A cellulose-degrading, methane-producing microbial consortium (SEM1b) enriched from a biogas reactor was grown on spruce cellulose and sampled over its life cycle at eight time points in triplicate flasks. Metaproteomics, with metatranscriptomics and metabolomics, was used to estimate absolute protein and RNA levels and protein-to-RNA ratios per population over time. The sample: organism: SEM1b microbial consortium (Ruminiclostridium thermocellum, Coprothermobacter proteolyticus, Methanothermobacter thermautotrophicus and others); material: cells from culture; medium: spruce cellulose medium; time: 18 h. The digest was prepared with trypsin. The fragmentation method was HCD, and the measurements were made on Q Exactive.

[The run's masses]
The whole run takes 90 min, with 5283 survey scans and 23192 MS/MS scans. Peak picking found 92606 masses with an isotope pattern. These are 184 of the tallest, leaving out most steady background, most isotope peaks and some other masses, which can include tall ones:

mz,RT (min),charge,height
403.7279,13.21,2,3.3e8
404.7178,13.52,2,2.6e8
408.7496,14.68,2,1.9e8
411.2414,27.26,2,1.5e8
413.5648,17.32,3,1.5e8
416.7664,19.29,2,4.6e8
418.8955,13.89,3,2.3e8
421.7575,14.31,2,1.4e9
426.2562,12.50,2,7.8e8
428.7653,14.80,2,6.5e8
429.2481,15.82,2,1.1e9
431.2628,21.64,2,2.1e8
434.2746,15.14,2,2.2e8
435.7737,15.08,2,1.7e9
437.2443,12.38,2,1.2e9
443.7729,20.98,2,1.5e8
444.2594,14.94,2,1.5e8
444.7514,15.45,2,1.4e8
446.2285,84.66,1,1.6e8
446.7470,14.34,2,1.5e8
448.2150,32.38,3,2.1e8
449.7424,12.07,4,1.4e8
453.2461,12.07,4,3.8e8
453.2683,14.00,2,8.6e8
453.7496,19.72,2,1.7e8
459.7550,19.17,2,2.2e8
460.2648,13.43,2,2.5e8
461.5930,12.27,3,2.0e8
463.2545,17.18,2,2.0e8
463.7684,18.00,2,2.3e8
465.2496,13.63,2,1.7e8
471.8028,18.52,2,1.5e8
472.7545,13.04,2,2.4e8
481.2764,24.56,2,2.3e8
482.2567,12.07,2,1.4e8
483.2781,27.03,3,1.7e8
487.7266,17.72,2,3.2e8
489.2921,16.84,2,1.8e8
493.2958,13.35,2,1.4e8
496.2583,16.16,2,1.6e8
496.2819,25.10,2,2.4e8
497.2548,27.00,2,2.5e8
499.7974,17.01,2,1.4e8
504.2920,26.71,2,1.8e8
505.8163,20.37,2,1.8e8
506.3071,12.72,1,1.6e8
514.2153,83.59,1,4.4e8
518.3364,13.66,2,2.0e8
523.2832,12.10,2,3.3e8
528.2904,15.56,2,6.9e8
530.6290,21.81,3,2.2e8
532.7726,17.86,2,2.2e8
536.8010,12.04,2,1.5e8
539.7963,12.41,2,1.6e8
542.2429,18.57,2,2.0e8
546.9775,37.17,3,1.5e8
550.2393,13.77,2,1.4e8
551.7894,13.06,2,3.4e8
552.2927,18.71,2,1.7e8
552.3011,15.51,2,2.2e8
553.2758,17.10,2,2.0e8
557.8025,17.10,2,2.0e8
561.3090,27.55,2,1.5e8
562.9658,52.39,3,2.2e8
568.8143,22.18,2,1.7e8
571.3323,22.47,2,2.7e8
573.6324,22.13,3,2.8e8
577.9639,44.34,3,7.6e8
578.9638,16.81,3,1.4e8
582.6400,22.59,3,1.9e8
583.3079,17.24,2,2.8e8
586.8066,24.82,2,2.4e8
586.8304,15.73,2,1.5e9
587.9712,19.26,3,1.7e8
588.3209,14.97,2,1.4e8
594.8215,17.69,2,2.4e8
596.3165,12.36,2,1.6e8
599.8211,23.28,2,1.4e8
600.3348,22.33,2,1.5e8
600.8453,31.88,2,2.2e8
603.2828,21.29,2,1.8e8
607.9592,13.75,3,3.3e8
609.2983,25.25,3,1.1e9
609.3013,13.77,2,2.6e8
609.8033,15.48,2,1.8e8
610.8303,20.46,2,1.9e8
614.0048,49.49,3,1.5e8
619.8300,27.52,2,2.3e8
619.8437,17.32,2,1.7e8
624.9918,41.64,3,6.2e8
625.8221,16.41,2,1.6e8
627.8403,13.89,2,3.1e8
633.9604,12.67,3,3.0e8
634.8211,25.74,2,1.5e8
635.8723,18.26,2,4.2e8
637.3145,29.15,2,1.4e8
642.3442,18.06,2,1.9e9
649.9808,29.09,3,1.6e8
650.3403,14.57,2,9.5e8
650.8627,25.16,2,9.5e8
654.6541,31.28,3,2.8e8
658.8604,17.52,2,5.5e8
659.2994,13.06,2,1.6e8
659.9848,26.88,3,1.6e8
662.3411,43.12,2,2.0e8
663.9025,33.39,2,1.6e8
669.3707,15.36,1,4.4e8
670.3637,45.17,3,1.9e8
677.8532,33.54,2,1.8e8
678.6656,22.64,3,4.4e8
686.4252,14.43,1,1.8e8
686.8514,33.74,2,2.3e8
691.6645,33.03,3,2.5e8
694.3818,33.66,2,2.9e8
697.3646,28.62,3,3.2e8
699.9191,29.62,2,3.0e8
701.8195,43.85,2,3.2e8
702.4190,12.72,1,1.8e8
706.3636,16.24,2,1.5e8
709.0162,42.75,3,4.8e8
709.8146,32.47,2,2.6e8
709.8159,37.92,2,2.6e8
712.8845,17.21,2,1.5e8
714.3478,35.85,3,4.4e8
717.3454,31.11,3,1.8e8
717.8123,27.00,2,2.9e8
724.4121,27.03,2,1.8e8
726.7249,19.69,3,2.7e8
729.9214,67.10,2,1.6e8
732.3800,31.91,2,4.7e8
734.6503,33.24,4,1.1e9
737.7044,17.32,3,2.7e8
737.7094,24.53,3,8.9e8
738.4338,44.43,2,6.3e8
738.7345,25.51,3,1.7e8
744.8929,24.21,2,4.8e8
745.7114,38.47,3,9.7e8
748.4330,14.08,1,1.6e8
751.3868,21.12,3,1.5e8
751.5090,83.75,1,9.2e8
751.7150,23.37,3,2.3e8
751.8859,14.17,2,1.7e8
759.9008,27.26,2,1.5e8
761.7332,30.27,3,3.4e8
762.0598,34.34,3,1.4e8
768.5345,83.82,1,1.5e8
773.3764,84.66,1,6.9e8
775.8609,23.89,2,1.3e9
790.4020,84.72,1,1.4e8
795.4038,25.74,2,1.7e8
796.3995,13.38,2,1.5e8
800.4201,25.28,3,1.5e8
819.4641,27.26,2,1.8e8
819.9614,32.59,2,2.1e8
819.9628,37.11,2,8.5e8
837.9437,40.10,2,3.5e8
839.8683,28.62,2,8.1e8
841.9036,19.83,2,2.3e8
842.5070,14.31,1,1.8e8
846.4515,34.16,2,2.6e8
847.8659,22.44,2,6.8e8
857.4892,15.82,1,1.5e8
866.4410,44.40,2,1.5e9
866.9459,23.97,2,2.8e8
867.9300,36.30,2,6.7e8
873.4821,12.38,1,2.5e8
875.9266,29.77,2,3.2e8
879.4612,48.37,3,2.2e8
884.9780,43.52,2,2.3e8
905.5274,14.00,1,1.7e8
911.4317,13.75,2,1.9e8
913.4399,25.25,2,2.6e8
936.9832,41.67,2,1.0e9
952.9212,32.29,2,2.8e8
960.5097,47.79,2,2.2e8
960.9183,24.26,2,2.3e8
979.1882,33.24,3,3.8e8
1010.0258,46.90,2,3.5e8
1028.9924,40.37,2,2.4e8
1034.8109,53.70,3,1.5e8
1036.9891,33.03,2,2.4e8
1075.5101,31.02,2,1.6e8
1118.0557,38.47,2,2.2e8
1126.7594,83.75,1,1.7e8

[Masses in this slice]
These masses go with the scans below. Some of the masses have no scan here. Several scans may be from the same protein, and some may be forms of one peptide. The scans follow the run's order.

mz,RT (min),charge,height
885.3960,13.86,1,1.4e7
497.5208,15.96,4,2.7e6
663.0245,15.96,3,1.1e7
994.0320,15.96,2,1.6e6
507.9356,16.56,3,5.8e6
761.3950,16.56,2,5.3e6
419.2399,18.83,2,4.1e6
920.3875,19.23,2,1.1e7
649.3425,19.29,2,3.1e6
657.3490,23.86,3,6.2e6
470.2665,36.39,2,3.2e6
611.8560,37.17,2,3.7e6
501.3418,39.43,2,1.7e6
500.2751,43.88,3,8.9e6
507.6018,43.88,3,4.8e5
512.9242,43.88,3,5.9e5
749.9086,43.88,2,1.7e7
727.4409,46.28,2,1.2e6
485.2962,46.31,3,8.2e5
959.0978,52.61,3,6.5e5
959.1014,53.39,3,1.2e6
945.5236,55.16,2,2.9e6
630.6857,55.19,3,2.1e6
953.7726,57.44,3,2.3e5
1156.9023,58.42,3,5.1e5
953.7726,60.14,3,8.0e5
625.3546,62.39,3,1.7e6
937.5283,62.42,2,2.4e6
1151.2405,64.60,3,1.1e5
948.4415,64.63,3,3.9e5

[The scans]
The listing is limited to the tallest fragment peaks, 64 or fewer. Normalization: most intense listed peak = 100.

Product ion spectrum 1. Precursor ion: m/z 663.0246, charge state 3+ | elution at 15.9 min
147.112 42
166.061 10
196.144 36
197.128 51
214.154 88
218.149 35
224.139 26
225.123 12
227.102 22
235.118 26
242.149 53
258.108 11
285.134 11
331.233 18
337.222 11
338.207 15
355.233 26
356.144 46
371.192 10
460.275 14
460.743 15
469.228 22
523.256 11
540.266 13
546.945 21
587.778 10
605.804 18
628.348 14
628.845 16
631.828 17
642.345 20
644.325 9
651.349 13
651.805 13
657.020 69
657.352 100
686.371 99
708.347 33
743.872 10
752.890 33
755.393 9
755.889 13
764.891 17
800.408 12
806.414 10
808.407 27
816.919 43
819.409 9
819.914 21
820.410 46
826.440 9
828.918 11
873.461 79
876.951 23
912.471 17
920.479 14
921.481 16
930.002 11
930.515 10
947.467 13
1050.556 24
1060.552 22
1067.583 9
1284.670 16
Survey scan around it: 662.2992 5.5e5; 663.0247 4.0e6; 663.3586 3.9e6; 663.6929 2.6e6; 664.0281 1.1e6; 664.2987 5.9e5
Interpreted peaks: y1 +K 147.112, y2 +A 218.149, y3 +I 331.233, y4 +E 460.275, y6 +PE 686.371, y8 +PH 920.479, y8++ 460.743, y11++ +GRE 631.828, y13++ +EL 752.890, y14++ +Q 816.919, y15++ +L 873.461, y16++ +L 930.002, b2 +QL 242.149, b3 +L 355.233, b9 1067.583, b11++ +PH 651.349, b14++ +PEE 828.918, y14-NH3++ 808.407, y16-NH3++ 921.481, b2-H2O 224.139, b2-NH3 225.123, b3-H2O 337.222, b3-NH3 338.207, b9-NH3 1050.556, b11-NH3 1284.670, b11-H2O++ 642.345, b13-H2O++ 755.393, b13-NH3++ 755.889, b14-H2O++ 819.914, b14-NH3++ 820.410, b15-NH3++ 876.951, b16-NH3++ 912.471, a2 214.154, precursor-H2O+++ 657.020, precursor-NH3+++ 657.352, EP internal 227.102, PH internal 235.118, QE internal 258.108, PEE internal 356.144, LQE internal 371.192, PEEI internal 469.228, PEEIA internal 540.266
Candidate peptides:
- QLLQELGREPHPEEIAK (very high, 99%)
Protein: RNA polymerase sigma factor SigA (sigA, A3DDV0, Acetivibrio thermocellus)

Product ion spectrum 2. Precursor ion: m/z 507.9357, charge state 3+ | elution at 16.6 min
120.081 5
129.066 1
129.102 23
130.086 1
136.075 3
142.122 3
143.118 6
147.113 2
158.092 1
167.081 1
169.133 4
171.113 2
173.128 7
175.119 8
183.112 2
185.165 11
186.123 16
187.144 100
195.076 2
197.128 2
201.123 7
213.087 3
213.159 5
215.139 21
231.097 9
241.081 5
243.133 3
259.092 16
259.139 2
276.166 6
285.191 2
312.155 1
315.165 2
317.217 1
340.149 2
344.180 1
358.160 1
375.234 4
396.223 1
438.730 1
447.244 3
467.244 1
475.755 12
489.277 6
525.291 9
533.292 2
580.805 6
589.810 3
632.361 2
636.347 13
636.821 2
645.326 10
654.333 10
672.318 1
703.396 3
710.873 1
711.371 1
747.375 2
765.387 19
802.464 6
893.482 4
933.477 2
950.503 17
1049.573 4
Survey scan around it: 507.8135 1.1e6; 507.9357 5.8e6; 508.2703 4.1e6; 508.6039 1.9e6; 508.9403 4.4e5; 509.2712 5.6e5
Interpreted peaks: y1 +R 175.119, y2 +T 276.166, y3 +V 375.234, y4 +N 489.277, y5 +F 636.347, y6 +E 765.387, y7 +K 893.482, y7++ 447.244, y8 +G 950.503, y8++ 475.755, y9 +V 1049.573, y9++ 525.291, y10++ +E 589.810, y11++ +E 654.333, y12++ +L 710.873, b2 +TL 215.139, b3 +E 344.180, y1-NH3 158.092, y2-NH3 259.139, y6-H2O 747.375, y7-NH3++ 438.730, y8-NH3 933.477, y8-NH3++ 467.244, y10-H2O++ 580.805, y11-H2O++ 645.326, b2-H2O 197.128, a2 187.144, VT-CO internal 173.128, VT-H2O internal 183.112, GK internal 186.123, VT internal 201.123, EE-CO internal 231.097, EE-H2O internal 241.081, LE internal 243.133, EE internal 259.092, VGK internal 285.191, GKE internal 315.165, EEV-H2O internal 340.149, EEV internal 358.160, F immonium 120.081, y12++ M+1 711.371
Candidate peptides:
- TLEEVGKEFNVTR (very high, 99%)
Protein: RNA polymerase sigma factor SigA (sigA, A3DDV0, Acetivibrio thermocellus)
Likely also present: VIVAVSEGIK [z=2] - y1 147.113, b2 213.159, y3 317.217, y5 533.292, y6 632.361, y7 703.396, y8 802.464

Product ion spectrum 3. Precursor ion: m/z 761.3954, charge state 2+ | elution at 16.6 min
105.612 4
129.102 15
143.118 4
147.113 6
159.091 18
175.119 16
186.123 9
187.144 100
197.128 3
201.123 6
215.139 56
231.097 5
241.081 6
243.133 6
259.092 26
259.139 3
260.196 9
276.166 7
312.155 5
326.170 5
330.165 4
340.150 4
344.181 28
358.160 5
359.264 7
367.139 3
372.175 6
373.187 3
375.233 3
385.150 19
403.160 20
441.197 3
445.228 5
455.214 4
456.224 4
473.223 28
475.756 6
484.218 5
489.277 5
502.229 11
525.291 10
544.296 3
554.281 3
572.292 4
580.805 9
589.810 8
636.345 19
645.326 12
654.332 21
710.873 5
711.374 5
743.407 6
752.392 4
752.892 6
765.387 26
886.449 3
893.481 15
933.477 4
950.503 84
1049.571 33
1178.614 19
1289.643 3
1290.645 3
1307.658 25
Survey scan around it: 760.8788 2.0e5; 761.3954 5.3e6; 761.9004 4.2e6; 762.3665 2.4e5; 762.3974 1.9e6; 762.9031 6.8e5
The same neutral mass as scan 2, at another charge and at about the same time. Recurring here: scan 2's y7, y8, y8++, y9, y9++, y10++, y11++ and y12++.
Interpreted peaks: y1 +R 175.119, y2 +T 276.166, y3 +V 375.233, y4 +N 489.277, y5 +F 636.345, y6 +E 765.387, y7 +K 893.481, y8 +G 950.503, y8++ 475.756, y9 +V 1049.571, y9++ 525.291, y10 +E 1178.614, y10++ 589.810, y11 +E 1307.658, y11++ 654.332, y12++ +L 710.873, b2 +TL 215.139, b3 +E 344.181, b4 +E 473.223, b5 +V 572.292, b8 +GKE 886.449, y2-NH3 259.139, y8-NH3 933.477, y10-H2O++ 580.805, y11-H2O 1289.643, y11-H2O++ 645.326, b2-H2O 197.128, b3-H2O 326.170, b4-H2O 455.214, b5-H2O 554.281, a2 187.144, a4 445.228, a5 544.296, precursor-H2O++ 752.392, GK internal 186.123, VT internal 201.123, EE-CO internal 231.097, EE-H2O internal 241.081, LE internal 243.133, EE internal 259.092, EEV-H2O internal 340.150, EEV internal 358.160, LEE internal 372.175, y12++ M+1 711.374, precursor-H2O++ M+1 752.892, y11-H2O M+1 1290.645
Candidate peptides:
- TLEEVGKEFNVTR (very high, 99%)
Protein: RNA polymerase sigma factor SigA (sigA, A3DDV0, Acetivibrio thermocellus)

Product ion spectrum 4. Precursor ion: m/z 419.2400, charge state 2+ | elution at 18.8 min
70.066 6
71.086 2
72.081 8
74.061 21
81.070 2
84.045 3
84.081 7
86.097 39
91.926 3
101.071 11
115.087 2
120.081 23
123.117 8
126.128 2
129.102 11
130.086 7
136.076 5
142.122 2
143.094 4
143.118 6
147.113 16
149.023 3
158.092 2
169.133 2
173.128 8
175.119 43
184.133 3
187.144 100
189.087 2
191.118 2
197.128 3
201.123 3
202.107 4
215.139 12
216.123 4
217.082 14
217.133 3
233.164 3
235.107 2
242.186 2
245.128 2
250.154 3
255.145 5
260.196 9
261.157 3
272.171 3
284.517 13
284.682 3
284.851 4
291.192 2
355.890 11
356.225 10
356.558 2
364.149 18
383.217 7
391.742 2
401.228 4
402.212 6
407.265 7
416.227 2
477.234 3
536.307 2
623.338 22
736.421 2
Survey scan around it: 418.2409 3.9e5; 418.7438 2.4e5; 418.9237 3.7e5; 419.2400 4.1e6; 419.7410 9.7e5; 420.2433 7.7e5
Interpreted peaks: y1 +K 147.113, y2 +L 260.196, y3 +F 407.265, y4 +E 536.307, y5 +S 623.338, y6 +L 736.421, b2 +TL 215.139, y1-H2O 129.102, y1-NH3 130.086, y2-H2O 242.186, b2-H2O 197.128, a1 74.061, a2 187.144, LS-CO internal 173.128, SE-CO internal 189.087, LS internal 201.123, SE internal 217.082, FL-CO internal 233.164, FL internal 261.157, SEF internal 364.149, LSEF internal 477.234, E-H2O immonium 84.045, K-NH3 immonium 84.081, L/I immonium 86.097, F immonium 120.081
Candidate peptides:
- TLSEFLK (very high, 99%)
Protein: Dihydrofolate synthase/folylpolyglutamate synthase (Cthe_1384, A3DF87, Acetivibrio thermocellus)

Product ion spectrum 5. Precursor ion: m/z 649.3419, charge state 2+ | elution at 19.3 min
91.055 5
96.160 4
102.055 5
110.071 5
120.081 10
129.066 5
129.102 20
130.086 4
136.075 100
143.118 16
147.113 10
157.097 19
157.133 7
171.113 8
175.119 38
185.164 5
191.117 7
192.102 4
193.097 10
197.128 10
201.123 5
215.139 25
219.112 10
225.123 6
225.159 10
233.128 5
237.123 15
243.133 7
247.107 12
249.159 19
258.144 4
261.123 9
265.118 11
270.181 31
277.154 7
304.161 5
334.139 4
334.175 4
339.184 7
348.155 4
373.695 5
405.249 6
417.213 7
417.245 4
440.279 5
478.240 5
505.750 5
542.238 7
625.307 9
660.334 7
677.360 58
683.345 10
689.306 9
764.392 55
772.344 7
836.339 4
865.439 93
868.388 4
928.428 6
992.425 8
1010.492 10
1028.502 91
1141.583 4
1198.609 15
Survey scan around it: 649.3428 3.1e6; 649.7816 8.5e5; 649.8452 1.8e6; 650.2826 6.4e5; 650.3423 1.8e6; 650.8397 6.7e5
Interpreted peaks: y1 +R 175.119, y2 +E 304.161, y3 +I 417.245, y5 +PY 677.360, y5++ 339.184, y6 +S 764.392, y7 +T 865.439, y8 +Y 1028.502, y9 +I 1141.583, y10 +G 1198.609, b2 +VG 157.097, b3 +I 270.181, y5-NH3 660.334, y6-H2O++ 373.695, y8-H2O 1010.492, y8-H2O++ 505.750, a2 129.102, GI-CO internal 143.118, GI internal 171.113, IE-CO internal 215.139, IE-H2O internal 225.123, PY-CO internal 233.128, YT-CO internal 237.123, IE internal 243.133, YT-H2O internal 247.107, IY-CO internal 249.159, PY internal 261.123, YT internal 265.118, IY internal 277.154, GIY internal 334.175, SPY internal 348.155, E immonium 102.055, Y immonium 136.075
Candidate peptides:
- VGIYTSPYIER (very high, 99%)
Protein: Dihydrofolate synthase/folylpolyglutamate synthase (Cthe_1384, A3DF87, Acetivibrio thermocellus)

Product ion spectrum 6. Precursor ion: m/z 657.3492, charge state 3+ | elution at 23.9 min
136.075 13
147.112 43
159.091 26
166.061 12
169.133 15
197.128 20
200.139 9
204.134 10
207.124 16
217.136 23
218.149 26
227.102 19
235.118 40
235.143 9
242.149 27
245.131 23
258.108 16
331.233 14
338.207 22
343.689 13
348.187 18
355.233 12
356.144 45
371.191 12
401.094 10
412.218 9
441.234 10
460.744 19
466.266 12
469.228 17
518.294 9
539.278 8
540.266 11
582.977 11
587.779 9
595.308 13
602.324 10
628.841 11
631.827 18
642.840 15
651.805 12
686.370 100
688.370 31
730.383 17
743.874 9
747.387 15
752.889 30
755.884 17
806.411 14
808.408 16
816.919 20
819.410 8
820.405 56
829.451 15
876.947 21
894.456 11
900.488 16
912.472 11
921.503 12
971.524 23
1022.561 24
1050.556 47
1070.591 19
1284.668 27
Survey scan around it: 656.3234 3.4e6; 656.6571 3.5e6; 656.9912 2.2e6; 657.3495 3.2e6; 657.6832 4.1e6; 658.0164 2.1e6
Relative to scan 1, the neutral mass is about 17.03 Da lighter. Shared peaks include that scan's y1, y2, y3, y6, y8++, y11++, y13++ and y14++. Moved by the same mass, divided by the ion's charge: scan 1's b3 to 338.207, b9 to 1050.556, b11++ to 642.840, b14++ to 820.405.
Interpreted peaks: y1 +K 147.112, y2 +A 218.149, y3 +I 331.233, y6 +PEE 686.370, y6++ 343.689, y7++ +H 412.218, y8++ +P 460.744, y11++ +GRE 631.827, y12++ +L 688.370, y13++ +E 752.889, y14++ +Q 816.919, b3 +(pyro)-QLL 338.207, b4 +Q 466.266, b5 +E 595.308, b9 1050.556, b11 +PH 1284.668, b11++ 642.840, b13++ +PE 755.884, b14++ +E 820.405, b15++ +I 876.947, b16++ +A 912.472, y2-H2O 200.139, y14-NH3++ 808.408, a2 197.128, a9 1022.561, PH-CO internal 207.124, EP internal 227.102, PH internal 235.118, LQ internal 242.149, QE internal 258.108, LLQ internal 355.233, PEE internal 356.144, LQE internal 371.191, PEEI internal 469.228, PEEIA internal 540.266
Candidate peptides:
- (pyro)-QLLQELGREPHPEEIAK (very high, 99%)
Protein: RNA polymerase sigma factor SigA (sigA, A3DDV0, Acetivibrio thermocellus)

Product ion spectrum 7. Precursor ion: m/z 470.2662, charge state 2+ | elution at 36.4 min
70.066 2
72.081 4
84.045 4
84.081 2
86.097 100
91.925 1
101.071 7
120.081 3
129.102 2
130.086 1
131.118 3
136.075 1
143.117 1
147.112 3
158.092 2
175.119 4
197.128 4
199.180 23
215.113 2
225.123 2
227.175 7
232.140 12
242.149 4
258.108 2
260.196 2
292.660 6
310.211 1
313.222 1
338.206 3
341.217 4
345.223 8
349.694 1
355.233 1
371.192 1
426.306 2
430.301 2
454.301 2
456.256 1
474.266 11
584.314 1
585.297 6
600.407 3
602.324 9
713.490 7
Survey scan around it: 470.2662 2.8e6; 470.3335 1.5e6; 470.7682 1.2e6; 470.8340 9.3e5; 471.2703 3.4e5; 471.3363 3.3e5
Interpreted peaks: y1 +R 175.119, y2 +G 232.140, y3 +L 345.223, y4 +E 474.266, y5 +Q 602.324, b2 +(pyro)-QL 225.123, b3 +L 338.206, y1-NH3 158.092, y2-NH3 215.113, y4-H2O 456.256, y5-H2O 584.314, y5-NH3 585.297, y5-H2O++ 292.660, y6-NH3++ 349.694, a1 84.045, a2 197.128, a3 310.211, LL-CO internal 199.180, LL internal 227.175, LQ internal 242.149, QE internal 258.108, LLQ internal 355.233, LQE internal 371.192, L/I immonium 86.097, Q immonium 101.071
Candidate peptides:
- (pyro)-QLLQELGR (very high, 99%)
Protein: RNA polymerase sigma factor SigA (sigA, A3DDV0, Acetivibrio thermocellus)

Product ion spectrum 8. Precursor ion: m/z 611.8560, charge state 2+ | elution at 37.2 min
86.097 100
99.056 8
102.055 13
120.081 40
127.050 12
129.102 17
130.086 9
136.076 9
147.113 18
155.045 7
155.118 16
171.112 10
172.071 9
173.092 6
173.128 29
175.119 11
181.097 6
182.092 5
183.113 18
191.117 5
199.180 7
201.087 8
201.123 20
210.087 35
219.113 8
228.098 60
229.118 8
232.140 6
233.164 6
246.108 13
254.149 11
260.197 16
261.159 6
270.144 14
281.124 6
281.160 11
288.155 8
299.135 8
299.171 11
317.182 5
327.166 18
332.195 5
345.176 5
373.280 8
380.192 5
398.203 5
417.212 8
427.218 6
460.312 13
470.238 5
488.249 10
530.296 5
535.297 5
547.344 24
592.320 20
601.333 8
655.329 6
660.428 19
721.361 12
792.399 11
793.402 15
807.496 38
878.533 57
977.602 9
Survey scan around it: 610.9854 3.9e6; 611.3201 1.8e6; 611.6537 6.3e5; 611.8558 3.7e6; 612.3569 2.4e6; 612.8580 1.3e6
Interpreted peaks: y1 +K 147.113, y2 +L 260.197, y3 +I 373.280, y4 +S 460.312, y5 +S 547.344, y6 +I 660.428, y7 +F 807.496, y8 +A 878.533, y9 +V 977.602, b3 +GST 246.108, b4 +V 345.176, y1-H2O 129.102, y1-NH3 130.086, b2-H2O 127.050, b3-H2O 228.098, b4-H2O 327.166, b5-H2O 398.203, a4 317.182, VA internal 171.112, TV-CO internal 173.128, TV-H2O internal 183.113, AF-CO internal 191.117, TV internal 201.123, AF internal 219.113, FI-CO internal 233.164, FI internal 261.159, STV-H2O internal 270.144, STV internal 288.155, AFI internal 332.195, L/I immonium 86.097, F immonium 120.081
Candidate peptides:
- GSTVAFISSILK (very high, 99%)
Protein: Dihydrofolate synthase/folylpolyglutamate synthase (Cthe_1384, A3DF87, Acetivibrio thermocellus)
Likely also present: GNPTVEVEVIAEGGFVGR [z=3] - b2 172.071, y1 175.119, y2 232.140, y5 535.297, y6 592.320, y7 721.361, y8 792.399

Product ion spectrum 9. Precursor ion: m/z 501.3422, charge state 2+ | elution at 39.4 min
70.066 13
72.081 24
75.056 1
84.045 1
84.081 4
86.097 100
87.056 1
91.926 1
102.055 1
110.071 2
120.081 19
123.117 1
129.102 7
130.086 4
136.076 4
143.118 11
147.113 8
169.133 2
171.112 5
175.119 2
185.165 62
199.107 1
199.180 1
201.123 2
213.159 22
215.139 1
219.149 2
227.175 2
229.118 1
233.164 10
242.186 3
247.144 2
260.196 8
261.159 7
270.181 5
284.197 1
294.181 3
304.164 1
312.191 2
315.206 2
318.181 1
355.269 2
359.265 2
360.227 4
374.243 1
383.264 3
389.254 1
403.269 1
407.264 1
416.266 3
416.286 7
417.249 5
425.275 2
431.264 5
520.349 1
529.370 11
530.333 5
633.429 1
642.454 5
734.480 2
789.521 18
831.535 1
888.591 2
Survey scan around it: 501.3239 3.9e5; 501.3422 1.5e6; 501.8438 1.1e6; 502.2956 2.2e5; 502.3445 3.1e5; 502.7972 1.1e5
Interpreted peaks: y1 +K 147.113, y2 +L 260.196, y3 +V 359.265, y4 +G 416.286, y5 +I 529.370, y6 +I 642.454, y7 +F 789.521, y8 +V 888.591, b2 +IV 213.159, b3 +F 360.227, y1-H2O 129.102, y1-NH3 130.086, y2-H2O 242.186, a2 185.165, IG-CO internal 143.118, IG internal 171.112, II-CO internal 199.180, VF-CO internal 219.149, II internal 227.175, FI-CO internal 233.164, VF internal 247.144, FI internal 261.159, IGV internal 270.181, IIG internal 284.197, FII internal 374.243, IIGV internal 383.264, FIIG internal 431.264, V immonium 72.081, K-NH3 immonium 84.081, L/I immonium 86.097, F immonium 120.081
Candidate peptides:
- IVFIIGVLK (very high, 99%)
Protein: Dihydrofolate synthase/folylpolyglutamate synthase (Cthe_1384, A3DF87, Acetivibrio thermocellus)

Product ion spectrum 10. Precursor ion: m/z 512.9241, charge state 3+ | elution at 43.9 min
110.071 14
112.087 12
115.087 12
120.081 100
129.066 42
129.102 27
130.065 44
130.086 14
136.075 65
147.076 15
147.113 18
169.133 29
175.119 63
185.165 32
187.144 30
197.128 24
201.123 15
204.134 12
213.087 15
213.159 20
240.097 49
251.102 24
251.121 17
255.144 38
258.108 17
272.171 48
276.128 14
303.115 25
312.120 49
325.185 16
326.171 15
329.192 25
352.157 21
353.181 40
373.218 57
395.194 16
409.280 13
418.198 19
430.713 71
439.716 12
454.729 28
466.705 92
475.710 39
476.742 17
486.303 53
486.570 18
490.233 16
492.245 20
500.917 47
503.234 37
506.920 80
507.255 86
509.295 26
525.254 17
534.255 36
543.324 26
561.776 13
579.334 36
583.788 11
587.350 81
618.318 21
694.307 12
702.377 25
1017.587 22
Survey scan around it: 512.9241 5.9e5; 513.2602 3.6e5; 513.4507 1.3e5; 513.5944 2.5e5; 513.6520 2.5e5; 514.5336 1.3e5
Interpreted peaks: y1 +R 175.119, y2 +P 272.171, y3 +T 373.218, y4 +L 486.303, y5 +T 587.350, y6 +D 702.377, y9++ +D(ca)VL 534.255, y10++ +V 583.788, b2 +EQ 258.108, y2-NH3 255.144, y9-H2O++ 525.254, b2-H2O 240.097, b3-H2O 353.181, precursor-H2O+++ 506.920, R-NH3 immonium 112.087, precursor-H2O+++ M+1 507.255
Candidate peptides:
- EQLVDVLDTLTPR, carrying a calcium ion in place of two protons (+37.947 Da) at an undetermined site (high, 90%)
Protein: RNA polymerase sigma factor SigA (sigA, A3DDV0, Acetivibrio thermocellus)

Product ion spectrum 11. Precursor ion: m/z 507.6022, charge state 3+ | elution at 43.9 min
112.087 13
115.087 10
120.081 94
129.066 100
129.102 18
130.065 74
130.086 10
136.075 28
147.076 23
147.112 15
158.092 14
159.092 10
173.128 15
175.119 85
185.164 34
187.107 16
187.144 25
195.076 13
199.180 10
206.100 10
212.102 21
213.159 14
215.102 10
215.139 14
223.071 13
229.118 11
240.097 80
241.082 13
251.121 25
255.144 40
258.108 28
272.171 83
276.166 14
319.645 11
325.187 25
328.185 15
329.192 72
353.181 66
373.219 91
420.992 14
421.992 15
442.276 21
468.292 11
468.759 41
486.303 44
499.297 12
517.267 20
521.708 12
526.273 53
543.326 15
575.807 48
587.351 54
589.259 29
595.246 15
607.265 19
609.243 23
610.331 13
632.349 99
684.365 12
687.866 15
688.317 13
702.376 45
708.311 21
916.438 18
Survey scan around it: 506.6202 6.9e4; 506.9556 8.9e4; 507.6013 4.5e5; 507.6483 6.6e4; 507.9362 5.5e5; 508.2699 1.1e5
Against scan 10, the neutral mass is about 15.97 Da lighter. Recurring here: scan 10's b2, y1, y2, y3, y4, y5 and y6. Shifted by that mass, divided by the ion's charge: scan 10's y9++ to 526.273, y10++ to 575.807.
Interpreted peaks: y1 +R 175.119, y2 +P 272.171, y3 +T 373.219, y4 +L 486.303, y5 +T 587.351, y6 +D 702.376, y9++ +D(na)VL 526.273, y10++ +V 575.807, y11++ +L 632.349, b2 +EQ 258.108, b5 +LVD(na) 607.265, y1-NH3 158.092, y2-NH3 255.144, y4-H2O 468.292, y6-H2O 684.365, y9-H2O++ 517.267, y12-NH3++ 687.866, b2-H2O 240.097, b2-NH3 241.082, b3-H2O 353.181, b5-H2O 589.259, b8-H2O 916.438, LV-CO internal 185.164, TL-CO internal 187.144, LV internal 213.159, TL internal 215.139, LD internal 229.118, VLD internal 328.185, R-NH3 immonium 112.087
Candidate peptides:
- EQLVDVLDTLTPR plus a sodium ion in place of a proton (+21.982 Da), site not determined (high, 90%)
Protein: RNA polymerase sigma factor SigA (sigA, A3DDV0, Acetivibrio thermocellus)

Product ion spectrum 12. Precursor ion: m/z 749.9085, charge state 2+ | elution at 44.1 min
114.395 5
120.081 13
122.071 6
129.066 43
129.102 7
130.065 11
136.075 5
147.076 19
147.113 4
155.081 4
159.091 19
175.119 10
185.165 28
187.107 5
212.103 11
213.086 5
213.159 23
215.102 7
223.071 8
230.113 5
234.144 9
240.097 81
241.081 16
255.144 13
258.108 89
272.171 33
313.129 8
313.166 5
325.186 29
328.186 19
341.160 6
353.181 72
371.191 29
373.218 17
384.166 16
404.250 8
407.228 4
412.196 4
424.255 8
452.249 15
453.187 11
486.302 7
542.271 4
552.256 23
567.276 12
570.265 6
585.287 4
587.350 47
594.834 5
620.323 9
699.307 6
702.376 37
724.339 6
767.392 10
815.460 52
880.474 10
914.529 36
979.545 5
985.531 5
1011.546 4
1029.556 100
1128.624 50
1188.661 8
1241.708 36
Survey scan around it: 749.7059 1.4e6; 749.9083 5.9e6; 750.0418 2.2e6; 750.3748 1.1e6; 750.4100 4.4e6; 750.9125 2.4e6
Relative to scan 11, the neutral mass is about 21.98 Da lighter. Shared peaks include that scan's b2, y1, y2, y3, y4, y5 and y6. Moved by the same mass: that scan's b5 to 585.287.
Interpreted peaks: y1 +R 175.119, y2 +P 272.171, y3 +T 373.218, y4 +L 486.302, y5 +T 587.350, y6 +D 702.376, y7 +L 815.460, y8 +V 914.529, y9 +D 1029.556, y10 +V 1128.624, y11 +L 1241.708, b2 +EQ 258.108, b3 +L 371.191, b5 +VD 585.287, y2-NH3 255.144, y9-H2O 1011.546, b2-H2O 240.097, b2-NH3 241.081, b3-H2O 353.181, b4-H2O 452.249, b5-H2O 567.276, a2 230.113, LV-CO internal 185.165, VD-CO internal 187.107, LV internal 213.159, VD internal 215.102, LVD internal 328.186
Candidate peptides:
- EQLVDVLDTLTPR (very high, 99%)
Protein: RNA polymerase sigma factor SigA (sigA, A3DDV0, Acetivibrio thermocellus)

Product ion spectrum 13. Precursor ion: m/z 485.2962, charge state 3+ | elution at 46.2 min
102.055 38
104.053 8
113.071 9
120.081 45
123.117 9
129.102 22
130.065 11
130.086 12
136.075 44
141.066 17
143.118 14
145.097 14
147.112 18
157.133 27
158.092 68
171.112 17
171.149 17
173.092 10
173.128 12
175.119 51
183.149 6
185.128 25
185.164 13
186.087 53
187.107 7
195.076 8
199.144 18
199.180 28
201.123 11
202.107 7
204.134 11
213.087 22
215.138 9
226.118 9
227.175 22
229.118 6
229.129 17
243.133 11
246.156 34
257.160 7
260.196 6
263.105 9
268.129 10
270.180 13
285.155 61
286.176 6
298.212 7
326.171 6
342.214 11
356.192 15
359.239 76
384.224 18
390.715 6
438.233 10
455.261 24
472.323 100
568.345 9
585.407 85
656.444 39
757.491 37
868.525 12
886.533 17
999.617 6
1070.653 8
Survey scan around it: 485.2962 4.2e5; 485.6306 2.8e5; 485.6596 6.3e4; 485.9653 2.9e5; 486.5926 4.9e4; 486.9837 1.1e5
Interpreted peaks: y1 +R 175.119, y2 +A 246.156, y3 +L 359.239, y4 +I 472.323, y5 +L 585.407, y6 +A 656.444, y7 +T 757.491, y8 +E 886.533, y9 +L 999.617, y10 +A 1070.653, b2 +NA 186.087, b3 +V 285.155, b4 +V 384.224, b5 +A 455.261, b6 +L 568.345, y2-NH3 229.129, y3-NH3 342.214, y8-H2O 868.525, b3-NH3 268.129, b5-NH3 438.233, a2 158.092, a3 257.160, AV-CO internal 143.118, TA-CO internal 145.097, AL-CO internal 157.133, AV internal 171.112, VV-CO internal 171.149, TA internal 173.092, AL internal 185.128, VV internal 199.144, LI-CO internal 199.180, LE-CO internal 215.138, LI internal 227.175, LE internal 243.133, AVV internal 270.180, TAL internal 286.176, ALI internal 298.212, E immonium 102.055
Candidate peptides:
- NAVVALETALILAR (very high, 99%)
Protein: Dihydrofolate synthase/folylpolyglutamate synthase (Cthe_1384, A3DF87, Acetivibrio thermocellus)

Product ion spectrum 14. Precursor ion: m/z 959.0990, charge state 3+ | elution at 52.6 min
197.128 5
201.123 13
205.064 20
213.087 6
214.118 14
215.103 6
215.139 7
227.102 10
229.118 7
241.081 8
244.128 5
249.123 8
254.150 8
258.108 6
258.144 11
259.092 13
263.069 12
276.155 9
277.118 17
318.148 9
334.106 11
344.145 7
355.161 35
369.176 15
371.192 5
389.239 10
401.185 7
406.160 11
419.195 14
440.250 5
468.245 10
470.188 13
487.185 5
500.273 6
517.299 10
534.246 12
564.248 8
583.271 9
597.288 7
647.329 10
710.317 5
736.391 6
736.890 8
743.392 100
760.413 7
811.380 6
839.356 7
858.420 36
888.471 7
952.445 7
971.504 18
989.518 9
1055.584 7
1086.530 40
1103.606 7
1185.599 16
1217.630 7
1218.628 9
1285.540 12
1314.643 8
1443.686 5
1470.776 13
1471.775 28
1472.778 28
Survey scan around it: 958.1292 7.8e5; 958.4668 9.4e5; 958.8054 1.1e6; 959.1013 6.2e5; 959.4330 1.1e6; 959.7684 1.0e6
Interpreted peaks: y2 +EK 276.155, y3 +I 389.239, y4 +Q 517.299, y6 +PE 743.392, y7 +D 858.420, y8 +I 971.504, y9 +D 1086.530, y10 +V 1185.599, y11 +E 1314.643, y12 +E 1443.686, b2 +GM(ox) 205.064, b3 +L 318.148, b4 +T 419.195, b6 +YQ 710.317, b7 +E 839.356, b8 +I 952.445, b11 +M(ox)DA 1285.540, y2-H2O 258.144, y4-NH3 500.273, b3-CH4SO 254.150, b4-H2O 401.185, b5-H2O 564.248, LT-H2O internal 197.128, EV-CO internal 201.123, DP internal 213.087, VD internal 215.103, LT internal 215.139, PE internal 227.102, EV internal 229.118, EE-H2O internal 241.081, FE-CO internal 249.123, QE internal 258.108, EE internal 259.092, M(ox)D internal 263.069, FE internal 277.118, M(ox)DA internal 334.106, EVD internal 344.145, PEQ internal 355.161, QEI internal 371.192, FEE internal 406.160, PEQI internal 468.245, DPEQ internal 470.188, PEQIE internal 597.288
Candidate peptides:
- GM(ox)LTYQEIM(ox)DAFEEVDIDPEQIEK (very high, 99%)
Protein: RNA polymerase sigma factor SigA (sigA, A3DDV0, Acetivibrio thermocellus)

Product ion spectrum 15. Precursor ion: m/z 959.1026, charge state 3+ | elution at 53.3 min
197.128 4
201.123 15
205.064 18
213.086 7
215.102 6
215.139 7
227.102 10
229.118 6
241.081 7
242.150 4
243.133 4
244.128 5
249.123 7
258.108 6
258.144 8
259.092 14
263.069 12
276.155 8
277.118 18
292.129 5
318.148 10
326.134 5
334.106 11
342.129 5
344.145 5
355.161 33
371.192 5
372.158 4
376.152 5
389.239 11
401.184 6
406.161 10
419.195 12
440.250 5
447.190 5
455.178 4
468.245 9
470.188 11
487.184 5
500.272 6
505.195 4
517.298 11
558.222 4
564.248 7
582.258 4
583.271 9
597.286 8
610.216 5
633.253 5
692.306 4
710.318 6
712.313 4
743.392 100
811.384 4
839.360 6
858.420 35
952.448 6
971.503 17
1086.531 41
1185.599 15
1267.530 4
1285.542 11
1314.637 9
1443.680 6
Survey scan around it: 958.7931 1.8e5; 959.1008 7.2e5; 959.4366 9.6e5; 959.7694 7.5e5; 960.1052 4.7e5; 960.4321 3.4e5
The same precursor as scan 14. Recurring here: scan 14's y4, y6, y7, y8, y9, y10, y11 and y12.
Interpreted peaks: y2 +EK 276.155, y3 +I 389.239, y4 +Q 517.298, y6 +PE 743.392, y7 +D 858.420, y8 +I 971.503, y9 +D 1086.531, y10 +V 1185.599, y11 +E 1314.637, y12 +E 1443.680, b2 +GM(ox) 205.064, b3 +L 318.148, b4 +T 419.195, b5 +Y 582.258, b6 +Q 710.318, b7 +E 839.360, b8 +I 952.448, b11 +M(ox)DA 1285.542, y2-H2O 258.144, y4-NH3 500.272, b4-H2O 401.184, b5-H2O 564.248, b6-H2O 692.306, b11-H2O 1267.530, LT-H2O internal 197.128, EV-CO internal 201.123, DP internal 213.086, VD internal 215.102, LT internal 215.139, PE internal 227.102, EV internal 229.118, EE-H2O internal 241.081, QI internal 242.150, EI internal 243.133, FE-CO internal 249.123, QE internal 258.108, EE internal 259.092, M(ox)D internal 263.069, FE internal 277.118, YQ internal 292.129, EVD-H2O internal 326.134, M(ox)DA internal 334.106, DPE internal 342.129, EVD internal 344.145, PEQ internal 355.161, QEI internal 371.192, IM(ox)D internal 376.152, FEE internal 406.161, IM(ox)DA internal 447.190, PEQI internal 468.245, DPEQ internal 470.188, EIM(ox)D internal 505.195, PEQIE internal 597.286
Candidate peptides:
- GM(ox)LTYQEIM(ox)DAFEEVDIDPEQIEK (very high, 99%)
Protein: RNA polymerase sigma factor SigA (sigA, A3DDV0, Acetivibrio thermocellus)

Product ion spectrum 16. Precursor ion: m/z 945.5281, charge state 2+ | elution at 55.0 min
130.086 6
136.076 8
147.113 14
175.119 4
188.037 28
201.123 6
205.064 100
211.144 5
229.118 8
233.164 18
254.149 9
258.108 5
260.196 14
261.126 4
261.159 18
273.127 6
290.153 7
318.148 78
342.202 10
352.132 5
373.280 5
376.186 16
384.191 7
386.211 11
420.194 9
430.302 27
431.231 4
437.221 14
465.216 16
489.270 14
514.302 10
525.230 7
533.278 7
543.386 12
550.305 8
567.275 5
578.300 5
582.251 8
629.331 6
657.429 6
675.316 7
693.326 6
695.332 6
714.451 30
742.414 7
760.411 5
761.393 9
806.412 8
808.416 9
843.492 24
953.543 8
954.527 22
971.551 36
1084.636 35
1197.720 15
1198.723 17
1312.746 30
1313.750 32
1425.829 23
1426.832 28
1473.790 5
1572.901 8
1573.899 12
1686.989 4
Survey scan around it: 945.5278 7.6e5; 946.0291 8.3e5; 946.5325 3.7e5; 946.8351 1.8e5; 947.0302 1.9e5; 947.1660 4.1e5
Interpreted peaks: y1 +K 147.113, y2 +I 260.196, y3 +L 373.280, y4 +G 430.302, y5 +L 543.386, y6 +N 657.429, y7 +G 714.451, y8 +E 843.492, y9 +Q 971.551, y10 +I 1084.636, y11 +L 1197.720, y12 +D 1312.746, y13 +L 1425.829, y14 +F 1572.901, b2 +GM(ox) 205.064, b3 +L 318.148, b4 +F 465.216, b5 +L 578.300, b6 +D 693.326, b7 +L 806.412, y1-NH3 130.086, y9-H2O 953.543, y9-NH3 954.527, b3-CH4SO 254.149, b5-CH4SO 514.302, b6-CH4SO 629.331, b6-H2O 675.316, b7-CH4SO 742.414, a3 290.153, a4 437.221, a5 550.305, LD-CO internal 201.123, LD internal 229.118, LF-CO internal 233.164, QE internal 258.108, M(ox)L internal 261.126, LF internal 261.159, LDL internal 342.202, FLD internal 376.186, LFLD internal 489.270, y11 M+1 1198.723, y12 M+1 1313.750, y13 M+1 1426.832, y14 M+1 1573.899
Candidate peptides:
- GM(ox)LFLDLIQEGNLGLIK (very high, 99%)
Protein: RNA polymerase sigma factor SigA (sigA, A3DDV0, Acetivibrio thermocellus)

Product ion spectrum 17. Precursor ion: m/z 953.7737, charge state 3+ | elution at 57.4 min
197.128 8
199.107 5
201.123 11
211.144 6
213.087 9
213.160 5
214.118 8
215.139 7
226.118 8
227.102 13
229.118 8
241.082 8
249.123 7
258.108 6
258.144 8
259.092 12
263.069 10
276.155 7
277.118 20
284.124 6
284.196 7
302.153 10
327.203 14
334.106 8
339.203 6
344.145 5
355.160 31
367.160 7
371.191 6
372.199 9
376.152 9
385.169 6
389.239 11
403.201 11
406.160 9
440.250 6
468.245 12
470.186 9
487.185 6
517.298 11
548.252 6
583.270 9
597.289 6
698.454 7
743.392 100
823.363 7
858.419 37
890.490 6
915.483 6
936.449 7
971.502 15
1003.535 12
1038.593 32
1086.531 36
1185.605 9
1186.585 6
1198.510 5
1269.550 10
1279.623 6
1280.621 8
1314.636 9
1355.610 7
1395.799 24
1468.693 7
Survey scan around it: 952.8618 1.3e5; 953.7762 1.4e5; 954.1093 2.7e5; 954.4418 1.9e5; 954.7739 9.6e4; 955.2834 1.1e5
Against scan 14, the neutral mass is about 15.98 Da lighter. The peaks in common include that scan's y3, y4, y6, y7, y8, y9, y10 and y11. Moved by the same mass: that scan's b7 to 823.363, b8 to 936.449, b11 to 1269.550.
Interpreted peaks: y2 +EK 276.155, y3 +I 389.239, y4 +Q 517.298, y6 +PE 743.392, y6++ 372.199, y7 +D 858.419, y8 +I 971.502, y9 +D 1086.531, y10 +V 1185.605, y11 +E 1314.636, b3 +GML 302.153, b4 +T 403.201, b7 +YQE 823.363, b8 +I 936.449, b10 +M(ox)D 1198.510, b11 +A 1269.550, y2-H2O 258.144, b5-H2O 548.252, LT-H2O internal 197.128, PE-CO internal 199.107, EV-CO internal 201.123, DP internal 213.087, LT internal 215.139, PE internal 227.102, EV internal 229.118, EE-H2O internal 241.082, FE-CO internal 249.123, QE internal 258.108, EE internal 259.092, M(ox)D internal 263.069, FE internal 277.118, M(ox)DA internal 334.106, EVD internal 344.145, PEQ internal 355.160, QEI internal 371.191, IM(ox)D internal 376.152, FEE internal 406.160, PEQI internal 468.245, DPEQ internal 470.186, PEQIE internal 597.289
Candidate peptides:
- GMLTYQEIM(ox)DAFEEVDIDPEQIEK (very high, 99%)
Protein: RNA polymerase sigma factor SigA (sigA, A3DDV0, Acetivibrio thermocellus)

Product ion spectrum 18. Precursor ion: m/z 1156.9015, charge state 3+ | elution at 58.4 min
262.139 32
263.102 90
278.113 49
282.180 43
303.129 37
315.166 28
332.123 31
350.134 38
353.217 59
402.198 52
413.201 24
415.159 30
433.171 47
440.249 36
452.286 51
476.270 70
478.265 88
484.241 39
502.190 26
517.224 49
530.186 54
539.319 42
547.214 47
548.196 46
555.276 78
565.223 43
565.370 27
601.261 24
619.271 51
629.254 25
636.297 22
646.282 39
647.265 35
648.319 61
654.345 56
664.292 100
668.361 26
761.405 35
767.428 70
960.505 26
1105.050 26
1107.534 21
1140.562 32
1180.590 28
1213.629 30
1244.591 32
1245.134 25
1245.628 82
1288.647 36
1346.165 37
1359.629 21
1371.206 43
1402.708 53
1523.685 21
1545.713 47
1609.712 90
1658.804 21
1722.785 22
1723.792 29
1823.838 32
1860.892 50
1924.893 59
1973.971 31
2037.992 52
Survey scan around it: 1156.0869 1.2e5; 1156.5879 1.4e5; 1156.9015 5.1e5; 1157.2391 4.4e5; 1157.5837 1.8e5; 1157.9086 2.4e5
Interpreted peaks: y2 +DK 262.139, y4 +TL 476.270, y6 +GD 648.319, y7 +L 761.405, y9 +AQ 960.505, y10 +M(ox) 1107.534, y11 +H 1244.591, y12 +D 1359.629, y14 +SY 1609.712, y15 +I 1722.785, y16 +T 1823.838, y17 +T 1924.893, y18 +I 2037.992, y23++ 1245.134, y24++ +S 1288.647, y25++ +D 1346.165, y26++ +I 1402.708, b2 +FD 263.102, b3 +S 350.134, b5 +TN 565.223, b6 +V 664.292, y11-CH4SO 1180.590, y14-CH4SO 1545.713, y15-CH4SO 1658.804, y17-CH4SO 1860.892, y18-CH4SO 1973.971, b3-H2O 332.123, b4-H2O 433.171, b5-H2O 547.214, b5-NH3 548.196, b6-H2O 646.282, b6-NH3 647.265, a6 636.297, PLA internal 282.180, STN internal 303.129, TNV internal 315.166, PLAA internal 353.217, STNV internal 402.198, IDSP internal 413.201, PLAAV internal 452.286, PLAAVI internal 565.370, y23++ M+1 1245.628, y15 M+1 1723.792
Candidate peptides:
- FDSTNVIDSPLAAVITTISYDHM(ox)AQLGDTLDK at M+1 (very high, 99%)
Protein: Dihydrofolate synthase/folylpolyglutamate synthase (Cthe_1384, A3DF87, Acetivibrio thermocellus)

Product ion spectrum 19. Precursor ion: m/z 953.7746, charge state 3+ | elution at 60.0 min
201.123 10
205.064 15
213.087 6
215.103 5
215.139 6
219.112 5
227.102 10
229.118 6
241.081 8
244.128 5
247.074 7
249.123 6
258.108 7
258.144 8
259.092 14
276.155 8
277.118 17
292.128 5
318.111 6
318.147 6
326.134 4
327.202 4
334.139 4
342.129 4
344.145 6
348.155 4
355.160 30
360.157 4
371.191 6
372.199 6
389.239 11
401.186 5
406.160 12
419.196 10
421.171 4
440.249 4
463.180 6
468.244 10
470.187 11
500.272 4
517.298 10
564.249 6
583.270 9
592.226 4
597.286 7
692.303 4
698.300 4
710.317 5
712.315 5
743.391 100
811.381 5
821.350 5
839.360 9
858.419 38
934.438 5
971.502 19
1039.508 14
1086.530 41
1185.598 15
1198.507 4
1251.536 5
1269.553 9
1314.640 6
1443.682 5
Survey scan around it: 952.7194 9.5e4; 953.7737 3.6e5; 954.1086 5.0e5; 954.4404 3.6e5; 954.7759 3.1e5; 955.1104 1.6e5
The same precursor as scan 17, but 3 min later. A modification may sit on another residue here, which would move the fragments between the two sites. Recurring here: that scan's y4, y6, y6++, y7, y8, y9, y10 and y11.
Interpreted peaks: y2 +EK 276.155, y3 +I 389.239, y4 +Q 517.298, y6 +PE 743.391, y6++ 372.199, y7 +D 858.419, y8 +I 971.502, y9 +D 1086.530, y10 +V 1185.598, y11 +E 1314.640, y12 +E 1443.682, b2 +GM(ox) 205.064, b3 +L 318.147, b4 +T 419.196, b6 +YQ 710.317, b7 +E 839.360, b10 +IMD 1198.507, b11 +A 1269.553, y2-H2O 258.144, y4-NH3 500.272, b4-H2O 401.186, b5-H2O 564.249, b6-H2O 692.303, b7-H2O 821.350, b8-H2O 934.438, b11-H2O 1251.536, EV-CO internal 201.123, DP internal 213.087, VD internal 215.103, LT internal 215.139, AF internal 219.112, PE internal 227.102, EV internal 229.118, EE-H2O internal 241.081, MD internal 247.074, FE-CO internal 249.123, QE internal 258.108, EE internal 259.092, FE internal 277.118, YQ internal 292.128, MDA internal 318.111, EVD-H2O internal 326.134, DAF internal 334.139, DPE internal 342.129, EVD internal 344.145, AFE internal 348.155, PEQ internal 355.160, IMD internal 360.157, QEI internal 371.191, FEE internal 406.160, YQE internal 421.171, DAFE internal 463.180, PEQI internal 468.244, DPEQ internal 470.187, PEQIE internal 597.286
Candidate peptides:
- GM(ox)LTYQEIMDAFEEVDIDPEQIEK (very high, 99%)
Protein: RNA polymerase sigma factor SigA (sigA, A3DDV0, Acetivibrio thermocellus)

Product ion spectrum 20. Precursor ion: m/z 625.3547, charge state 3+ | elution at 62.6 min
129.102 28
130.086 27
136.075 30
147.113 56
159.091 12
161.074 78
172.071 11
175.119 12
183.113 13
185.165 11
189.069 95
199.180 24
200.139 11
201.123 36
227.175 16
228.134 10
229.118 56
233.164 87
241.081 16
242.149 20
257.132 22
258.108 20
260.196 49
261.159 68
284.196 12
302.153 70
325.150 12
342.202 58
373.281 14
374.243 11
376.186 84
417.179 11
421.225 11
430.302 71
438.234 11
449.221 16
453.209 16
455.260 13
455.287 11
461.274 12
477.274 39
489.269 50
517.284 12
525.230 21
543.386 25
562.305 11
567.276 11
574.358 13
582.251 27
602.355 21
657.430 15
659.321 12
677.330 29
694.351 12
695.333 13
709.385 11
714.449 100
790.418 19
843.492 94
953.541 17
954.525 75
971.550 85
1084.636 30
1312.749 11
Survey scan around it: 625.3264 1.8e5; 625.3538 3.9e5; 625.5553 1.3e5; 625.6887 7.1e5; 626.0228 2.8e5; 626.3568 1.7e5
Relative to scan 16, the neutral mass is about 16.00 Da lighter. Shared peaks include that scan's y4, y5, y6, y7, y8, y9, y10 and y12. Moved by the same mass: that scan's b2 to 189.069, b3 to 302.153, b4 to 449.221, b5 to 562.305, b6 to 677.330.
Interpreted peaks: y1 +K 147.113, y2 +I 260.196, y3 +L 373.281, y4 +G 430.302, y5 +L 543.386, y6 +N 657.430, y7 +G 714.449, y8 +E 843.492, y9 +Q 971.550, y10 +I 1084.636, y12 +DL 1312.749, b2 +GM 189.069, b3 +L 302.153, b4 +F 449.221, b5 +L 562.305, b6 +D 677.330, b7 +L 790.418, y1-H2O 129.102, y1-NH3 130.086, y9-H2O 953.541, y9-NH3 954.525, y9-H2O++ 477.274, b6-H2O 659.321, a2 161.074, a4 421.225, GN internal 172.071, LI-CO internal 199.180, NL-CO internal 200.139, LD-CO internal 201.123, LI internal 227.175, NL internal 228.134, LD internal 229.118, LF-CO internal 233.164, IQ internal 242.149, QE internal 258.108, LF internal 261.159, LGL internal 284.196, LDL internal 342.202, LFL internal 374.243, FLD internal 376.186, LDLI internal 455.287, LFLD internal 489.269
Candidate peptides:
- GMLFLDLIQEGNLGLIK (very high, 99%)
Protein: RNA polymerase sigma factor SigA (sigA, A3DDV0, Acetivibrio thermocellus)

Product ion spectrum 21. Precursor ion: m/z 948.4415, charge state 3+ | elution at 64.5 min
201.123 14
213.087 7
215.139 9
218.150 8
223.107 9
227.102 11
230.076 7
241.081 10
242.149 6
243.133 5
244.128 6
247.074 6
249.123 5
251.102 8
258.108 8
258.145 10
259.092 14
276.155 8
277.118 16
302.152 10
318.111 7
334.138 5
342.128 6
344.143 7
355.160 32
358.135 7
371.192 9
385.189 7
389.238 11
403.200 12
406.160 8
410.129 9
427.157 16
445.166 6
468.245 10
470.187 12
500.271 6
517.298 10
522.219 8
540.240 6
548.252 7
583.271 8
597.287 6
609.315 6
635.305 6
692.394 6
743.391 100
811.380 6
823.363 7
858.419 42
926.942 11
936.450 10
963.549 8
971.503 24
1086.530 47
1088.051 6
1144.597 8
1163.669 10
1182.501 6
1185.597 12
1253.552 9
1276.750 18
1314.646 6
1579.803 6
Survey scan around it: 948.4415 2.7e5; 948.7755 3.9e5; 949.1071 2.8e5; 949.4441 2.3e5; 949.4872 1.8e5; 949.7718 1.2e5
Against scan 17, the neutral mass is about 16.00 Da lighter. The peaks in common include that scan's y3, y4, y6, y7, y8, y9, y10 and y11. Shifted by that mass: that scan's b11 to 1253.552.
Interpreted peaks: y2 +EK 276.155, y3 +I 389.238, y4 +Q 517.298, y6 +PE 743.391, y7 +D 858.419, y8 +I 971.503, y9 +D 1086.530, y10 +V 1185.597, y11 +E 1314.646, b3 +GML 302.152, b4 +T 403.200, b7 +YQE 823.363, b8 +I 936.450, b11 +MDA 1253.552, y2-H2O 258.145, y4-NH3 500.271, b4-H2O 385.189, b5-H2O 548.252, DP internal 213.087, LT internal 215.139, PE internal 227.102, EE-H2O internal 241.081, QI internal 242.149, EI internal 243.133, MD internal 247.074, FE-CO internal 249.123, QE internal 258.108, EE internal 259.092, FE internal 277.118, MDA internal 318.111, DAF internal 334.138, DPE internal 342.128, EVD internal 344.143, PEQ internal 355.160, QEI internal 371.192, FEE internal 406.160, PEQI internal 468.245, DPEQ internal 470.187, TYQE internal 522.219, PEQIE internal 597.287
Candidate peptides:
- GMLTYQEIMDAFEEVDIDPEQIEK (very high, 99%)
Protein: RNA polymerase sigma factor SigA (sigA, A3DDV0, Acetivibrio thermocellus)

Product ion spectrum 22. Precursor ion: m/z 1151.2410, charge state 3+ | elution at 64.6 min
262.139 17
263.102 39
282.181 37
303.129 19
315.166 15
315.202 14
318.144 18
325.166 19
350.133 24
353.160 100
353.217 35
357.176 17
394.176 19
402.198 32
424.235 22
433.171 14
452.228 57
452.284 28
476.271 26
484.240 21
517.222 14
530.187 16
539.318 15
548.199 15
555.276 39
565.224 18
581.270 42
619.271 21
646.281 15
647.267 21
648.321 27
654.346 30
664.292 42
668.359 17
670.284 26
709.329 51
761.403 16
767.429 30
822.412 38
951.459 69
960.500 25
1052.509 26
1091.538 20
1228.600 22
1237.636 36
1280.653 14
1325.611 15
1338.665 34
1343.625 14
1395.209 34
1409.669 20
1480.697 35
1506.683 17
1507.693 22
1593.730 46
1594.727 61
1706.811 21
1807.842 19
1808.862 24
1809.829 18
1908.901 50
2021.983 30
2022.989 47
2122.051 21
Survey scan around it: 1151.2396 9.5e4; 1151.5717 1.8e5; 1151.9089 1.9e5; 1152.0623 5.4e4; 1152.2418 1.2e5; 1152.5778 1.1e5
Interpreted peaks: y2 +DK 262.139, y4 +TL 476.271, y6 +GD 648.321, y7 +L 761.403, y9 +AQ 960.500, y10 +M 1091.538, y11 +H 1228.600, y12 +D 1343.625, y13 +Y 1506.683, y14 +S 1593.730, y15 +I 1706.811, y16 +T 1807.842, y17 +T 1908.901, y18 +I 2021.983, y24++ 1280.653, b2 +FD 263.102, b3 +S 350.133, b5 +TN 565.224, b6 +V 664.292, y12-H2O 1325.611, y19-NH3++ 1052.509, b4-H2O 433.171, b5-NH3 548.199, b6-H2O 646.281, b6-NH3 647.267, PLA internal 282.181, STN internal 303.129, TNV internal 315.166, PLAA internal 353.217, STNV internal 402.198, PLAAV internal 452.284, y13 M+1 1507.693, y14 M+1 1594.727, y18 M+1 2022.989
Candidate peptides:
- FDSTNVIDSPLAAVITTISYDHMAQLGDTLDK (very high, 99%)
Protein: Dihydrofolate synthase/folylpolyglutamate synthase (Cthe_1384, A3DF87, Acetivibrio thermocellus)

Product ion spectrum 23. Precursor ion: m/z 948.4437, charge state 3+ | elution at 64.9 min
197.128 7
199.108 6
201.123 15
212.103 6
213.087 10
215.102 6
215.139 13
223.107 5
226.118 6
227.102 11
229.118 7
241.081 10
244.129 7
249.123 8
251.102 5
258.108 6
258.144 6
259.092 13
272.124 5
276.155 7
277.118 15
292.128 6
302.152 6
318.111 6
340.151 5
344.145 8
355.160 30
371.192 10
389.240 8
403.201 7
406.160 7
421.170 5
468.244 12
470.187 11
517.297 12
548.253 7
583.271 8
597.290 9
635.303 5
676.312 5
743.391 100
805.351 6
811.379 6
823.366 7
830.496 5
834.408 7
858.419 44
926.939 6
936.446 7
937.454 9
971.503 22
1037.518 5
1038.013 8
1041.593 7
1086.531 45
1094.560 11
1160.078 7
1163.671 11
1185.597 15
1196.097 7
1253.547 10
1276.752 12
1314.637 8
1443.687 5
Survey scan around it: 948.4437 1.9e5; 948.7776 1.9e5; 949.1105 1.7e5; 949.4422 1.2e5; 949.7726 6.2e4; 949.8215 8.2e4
The same precursor as scan 21 and at about the same time. Recurring here: scan 21's y3, y4, y6, y7, y8, y9, y10 and y11.
Interpreted peaks: y2 +EK 276.155, y3 +I 389.240, y4 +Q 517.297, y6 +PE 743.391, y7 +D 858.419, y8 +I 971.503, y9 +D 1086.531, y10 +V 1185.597, y11 +E 1314.637, y12 +E 1443.687, b3 +GML 302.152, b4 +T 403.201, b7 +YQE 823.366, b8 +I 936.446, b11 +MDA 1253.547, y2-H2O 258.144, b5-H2O 548.253, b6-H2O 676.312, b7-H2O 805.351, LT-H2O internal 197.128, PE-CO internal 199.108, EV-CO internal 201.123, DP internal 213.087, VD internal 215.102, LT internal 215.139, PE internal 227.102, EV internal 229.118, EE-H2O internal 241.081, FE-CO internal 249.123, QE internal 258.108, EE internal 259.092, FE internal 277.118, YQ internal 292.128, MDA internal 318.111, EVD internal 344.145, PEQ internal 355.160, QEI internal 371.192, FEE internal 406.160, YQE internal 421.170, PEQI internal 468.244, DPEQ internal 470.187, PEQIE internal 597.290
Candidate peptides:
- GMLTYQEIMDAFEEVDIDPEQIEK (high, 90%)
Protein: RNA polymerase sigma factor SigA (sigA, A3DDV0, Acetivibrio thermocellus)

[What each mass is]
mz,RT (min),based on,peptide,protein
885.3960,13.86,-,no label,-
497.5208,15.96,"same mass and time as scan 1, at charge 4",QLLQELGREPHPEEIAK,sigA
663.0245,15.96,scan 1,QLLQELGREPHPEEIAK,sigA
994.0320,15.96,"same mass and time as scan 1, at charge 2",QLLQELGREPHPEEIAK,sigA
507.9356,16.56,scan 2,TLEEVGKEFNVTR,sigA
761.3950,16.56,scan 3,TLEEVGKEFNVTR,sigA
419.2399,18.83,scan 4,TLSEFLK,Dihydrofolate synthase/folylpolyglutamate synthase (A3DF87)
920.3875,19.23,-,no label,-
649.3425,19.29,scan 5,VGIYTSPYIER,Dihydrofolate synthase/folylpolyglutamate synthase (A3DF87)
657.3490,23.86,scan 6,(pyro)-QLLQELGREPHPEEIAK,sigA
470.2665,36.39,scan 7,(pyro)-QLLQELGR,sigA
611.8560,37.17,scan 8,GSTVAFISSILK,Dihydrofolate synthase/folylpolyglutamate synthase (A3DF87)
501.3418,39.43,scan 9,IVFIIGVLK,Dihydrofolate synthase/folylpolyglutamate synthase (A3DF87)
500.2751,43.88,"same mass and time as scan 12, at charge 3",EQLVDVLDTLTPR,sigA
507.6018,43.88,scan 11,EQLVDVLDTLTPR with a sodium ion in place of a proton (+21.982 Da) (unlocalised),sigA
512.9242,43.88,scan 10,"EQLVDVLDTLTPR plus a calcium ion in place of two protons (+37.947 Da), site not determined",sigA
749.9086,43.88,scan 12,EQLVDVLDTLTPR,sigA
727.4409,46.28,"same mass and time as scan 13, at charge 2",NAVVALETALILAR,Dihydrofolate synthase/folylpolyglutamate synthase (A3DF87)
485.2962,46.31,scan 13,NAVVALETALILAR,Dihydrofolate synthase/folylpolyglutamate synthase (A3DF87)
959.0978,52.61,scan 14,GM(ox)LTYQEIM(ox)DAFEEVDIDPEQIEK,sigA
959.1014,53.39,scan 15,GM(ox)LTYQEIM(ox)DAFEEVDIDPEQIEK,sigA
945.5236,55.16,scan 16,GM(ox)LFLDLIQEGNLGLIK,sigA
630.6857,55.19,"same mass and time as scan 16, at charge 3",GM(ox)LFLDLIQEGNLGLIK,sigA
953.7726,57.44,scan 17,GMLTYQEIM(ox)DAFEEVDIDPEQIEK,sigA
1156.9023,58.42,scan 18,FDSTNVIDSPLAAVITTISYDHM(ox)AQLGDTLDK at M+1,Dihydrofolate synthase/folylpolyglutamate synthase (A3DF87)
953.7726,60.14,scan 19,GM(ox)LTYQEIMDAFEEVDIDPEQIEK,sigA
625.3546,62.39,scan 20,GMLFLDLIQEGNLGLIK,sigA
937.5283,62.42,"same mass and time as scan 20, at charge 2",GMLFLDLIQEGNLGLIK,sigA
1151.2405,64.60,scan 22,FDSTNVIDSPLAAVITTISYDHMAQLGDTLDK,Dihydrofolate synthase/folylpolyglutamate synthase (A3DF87)
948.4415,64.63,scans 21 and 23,GMLTYQEIMDAFEEVDIDPEQIEK,sigA

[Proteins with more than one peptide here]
- Scans 1, 2, 3, 6, 7, 10, 11, 12, 14, 15, 16, 17, 19, 20, 21 and 23: 6 peptides of RNA polymerase sigma factor SigA (sigA, A3DDV0, Acetivibrio thermocellus). These scans cover residues 22-45, 144-160, 215-231, 288-300 and 318-330 of its 358 residues.
- Scans 4, 5, 8, 9, 13, 18 and 22: 6 peptides of Dihydrofolate synthase/folylpolyglutamate synthase (Cthe_1384, A3DF87, Acetivibrio thermocellus). These scans cover residues 51-62, 68-78, 149-180, 259-272, 318-324 and 332-340 of its 428 residues.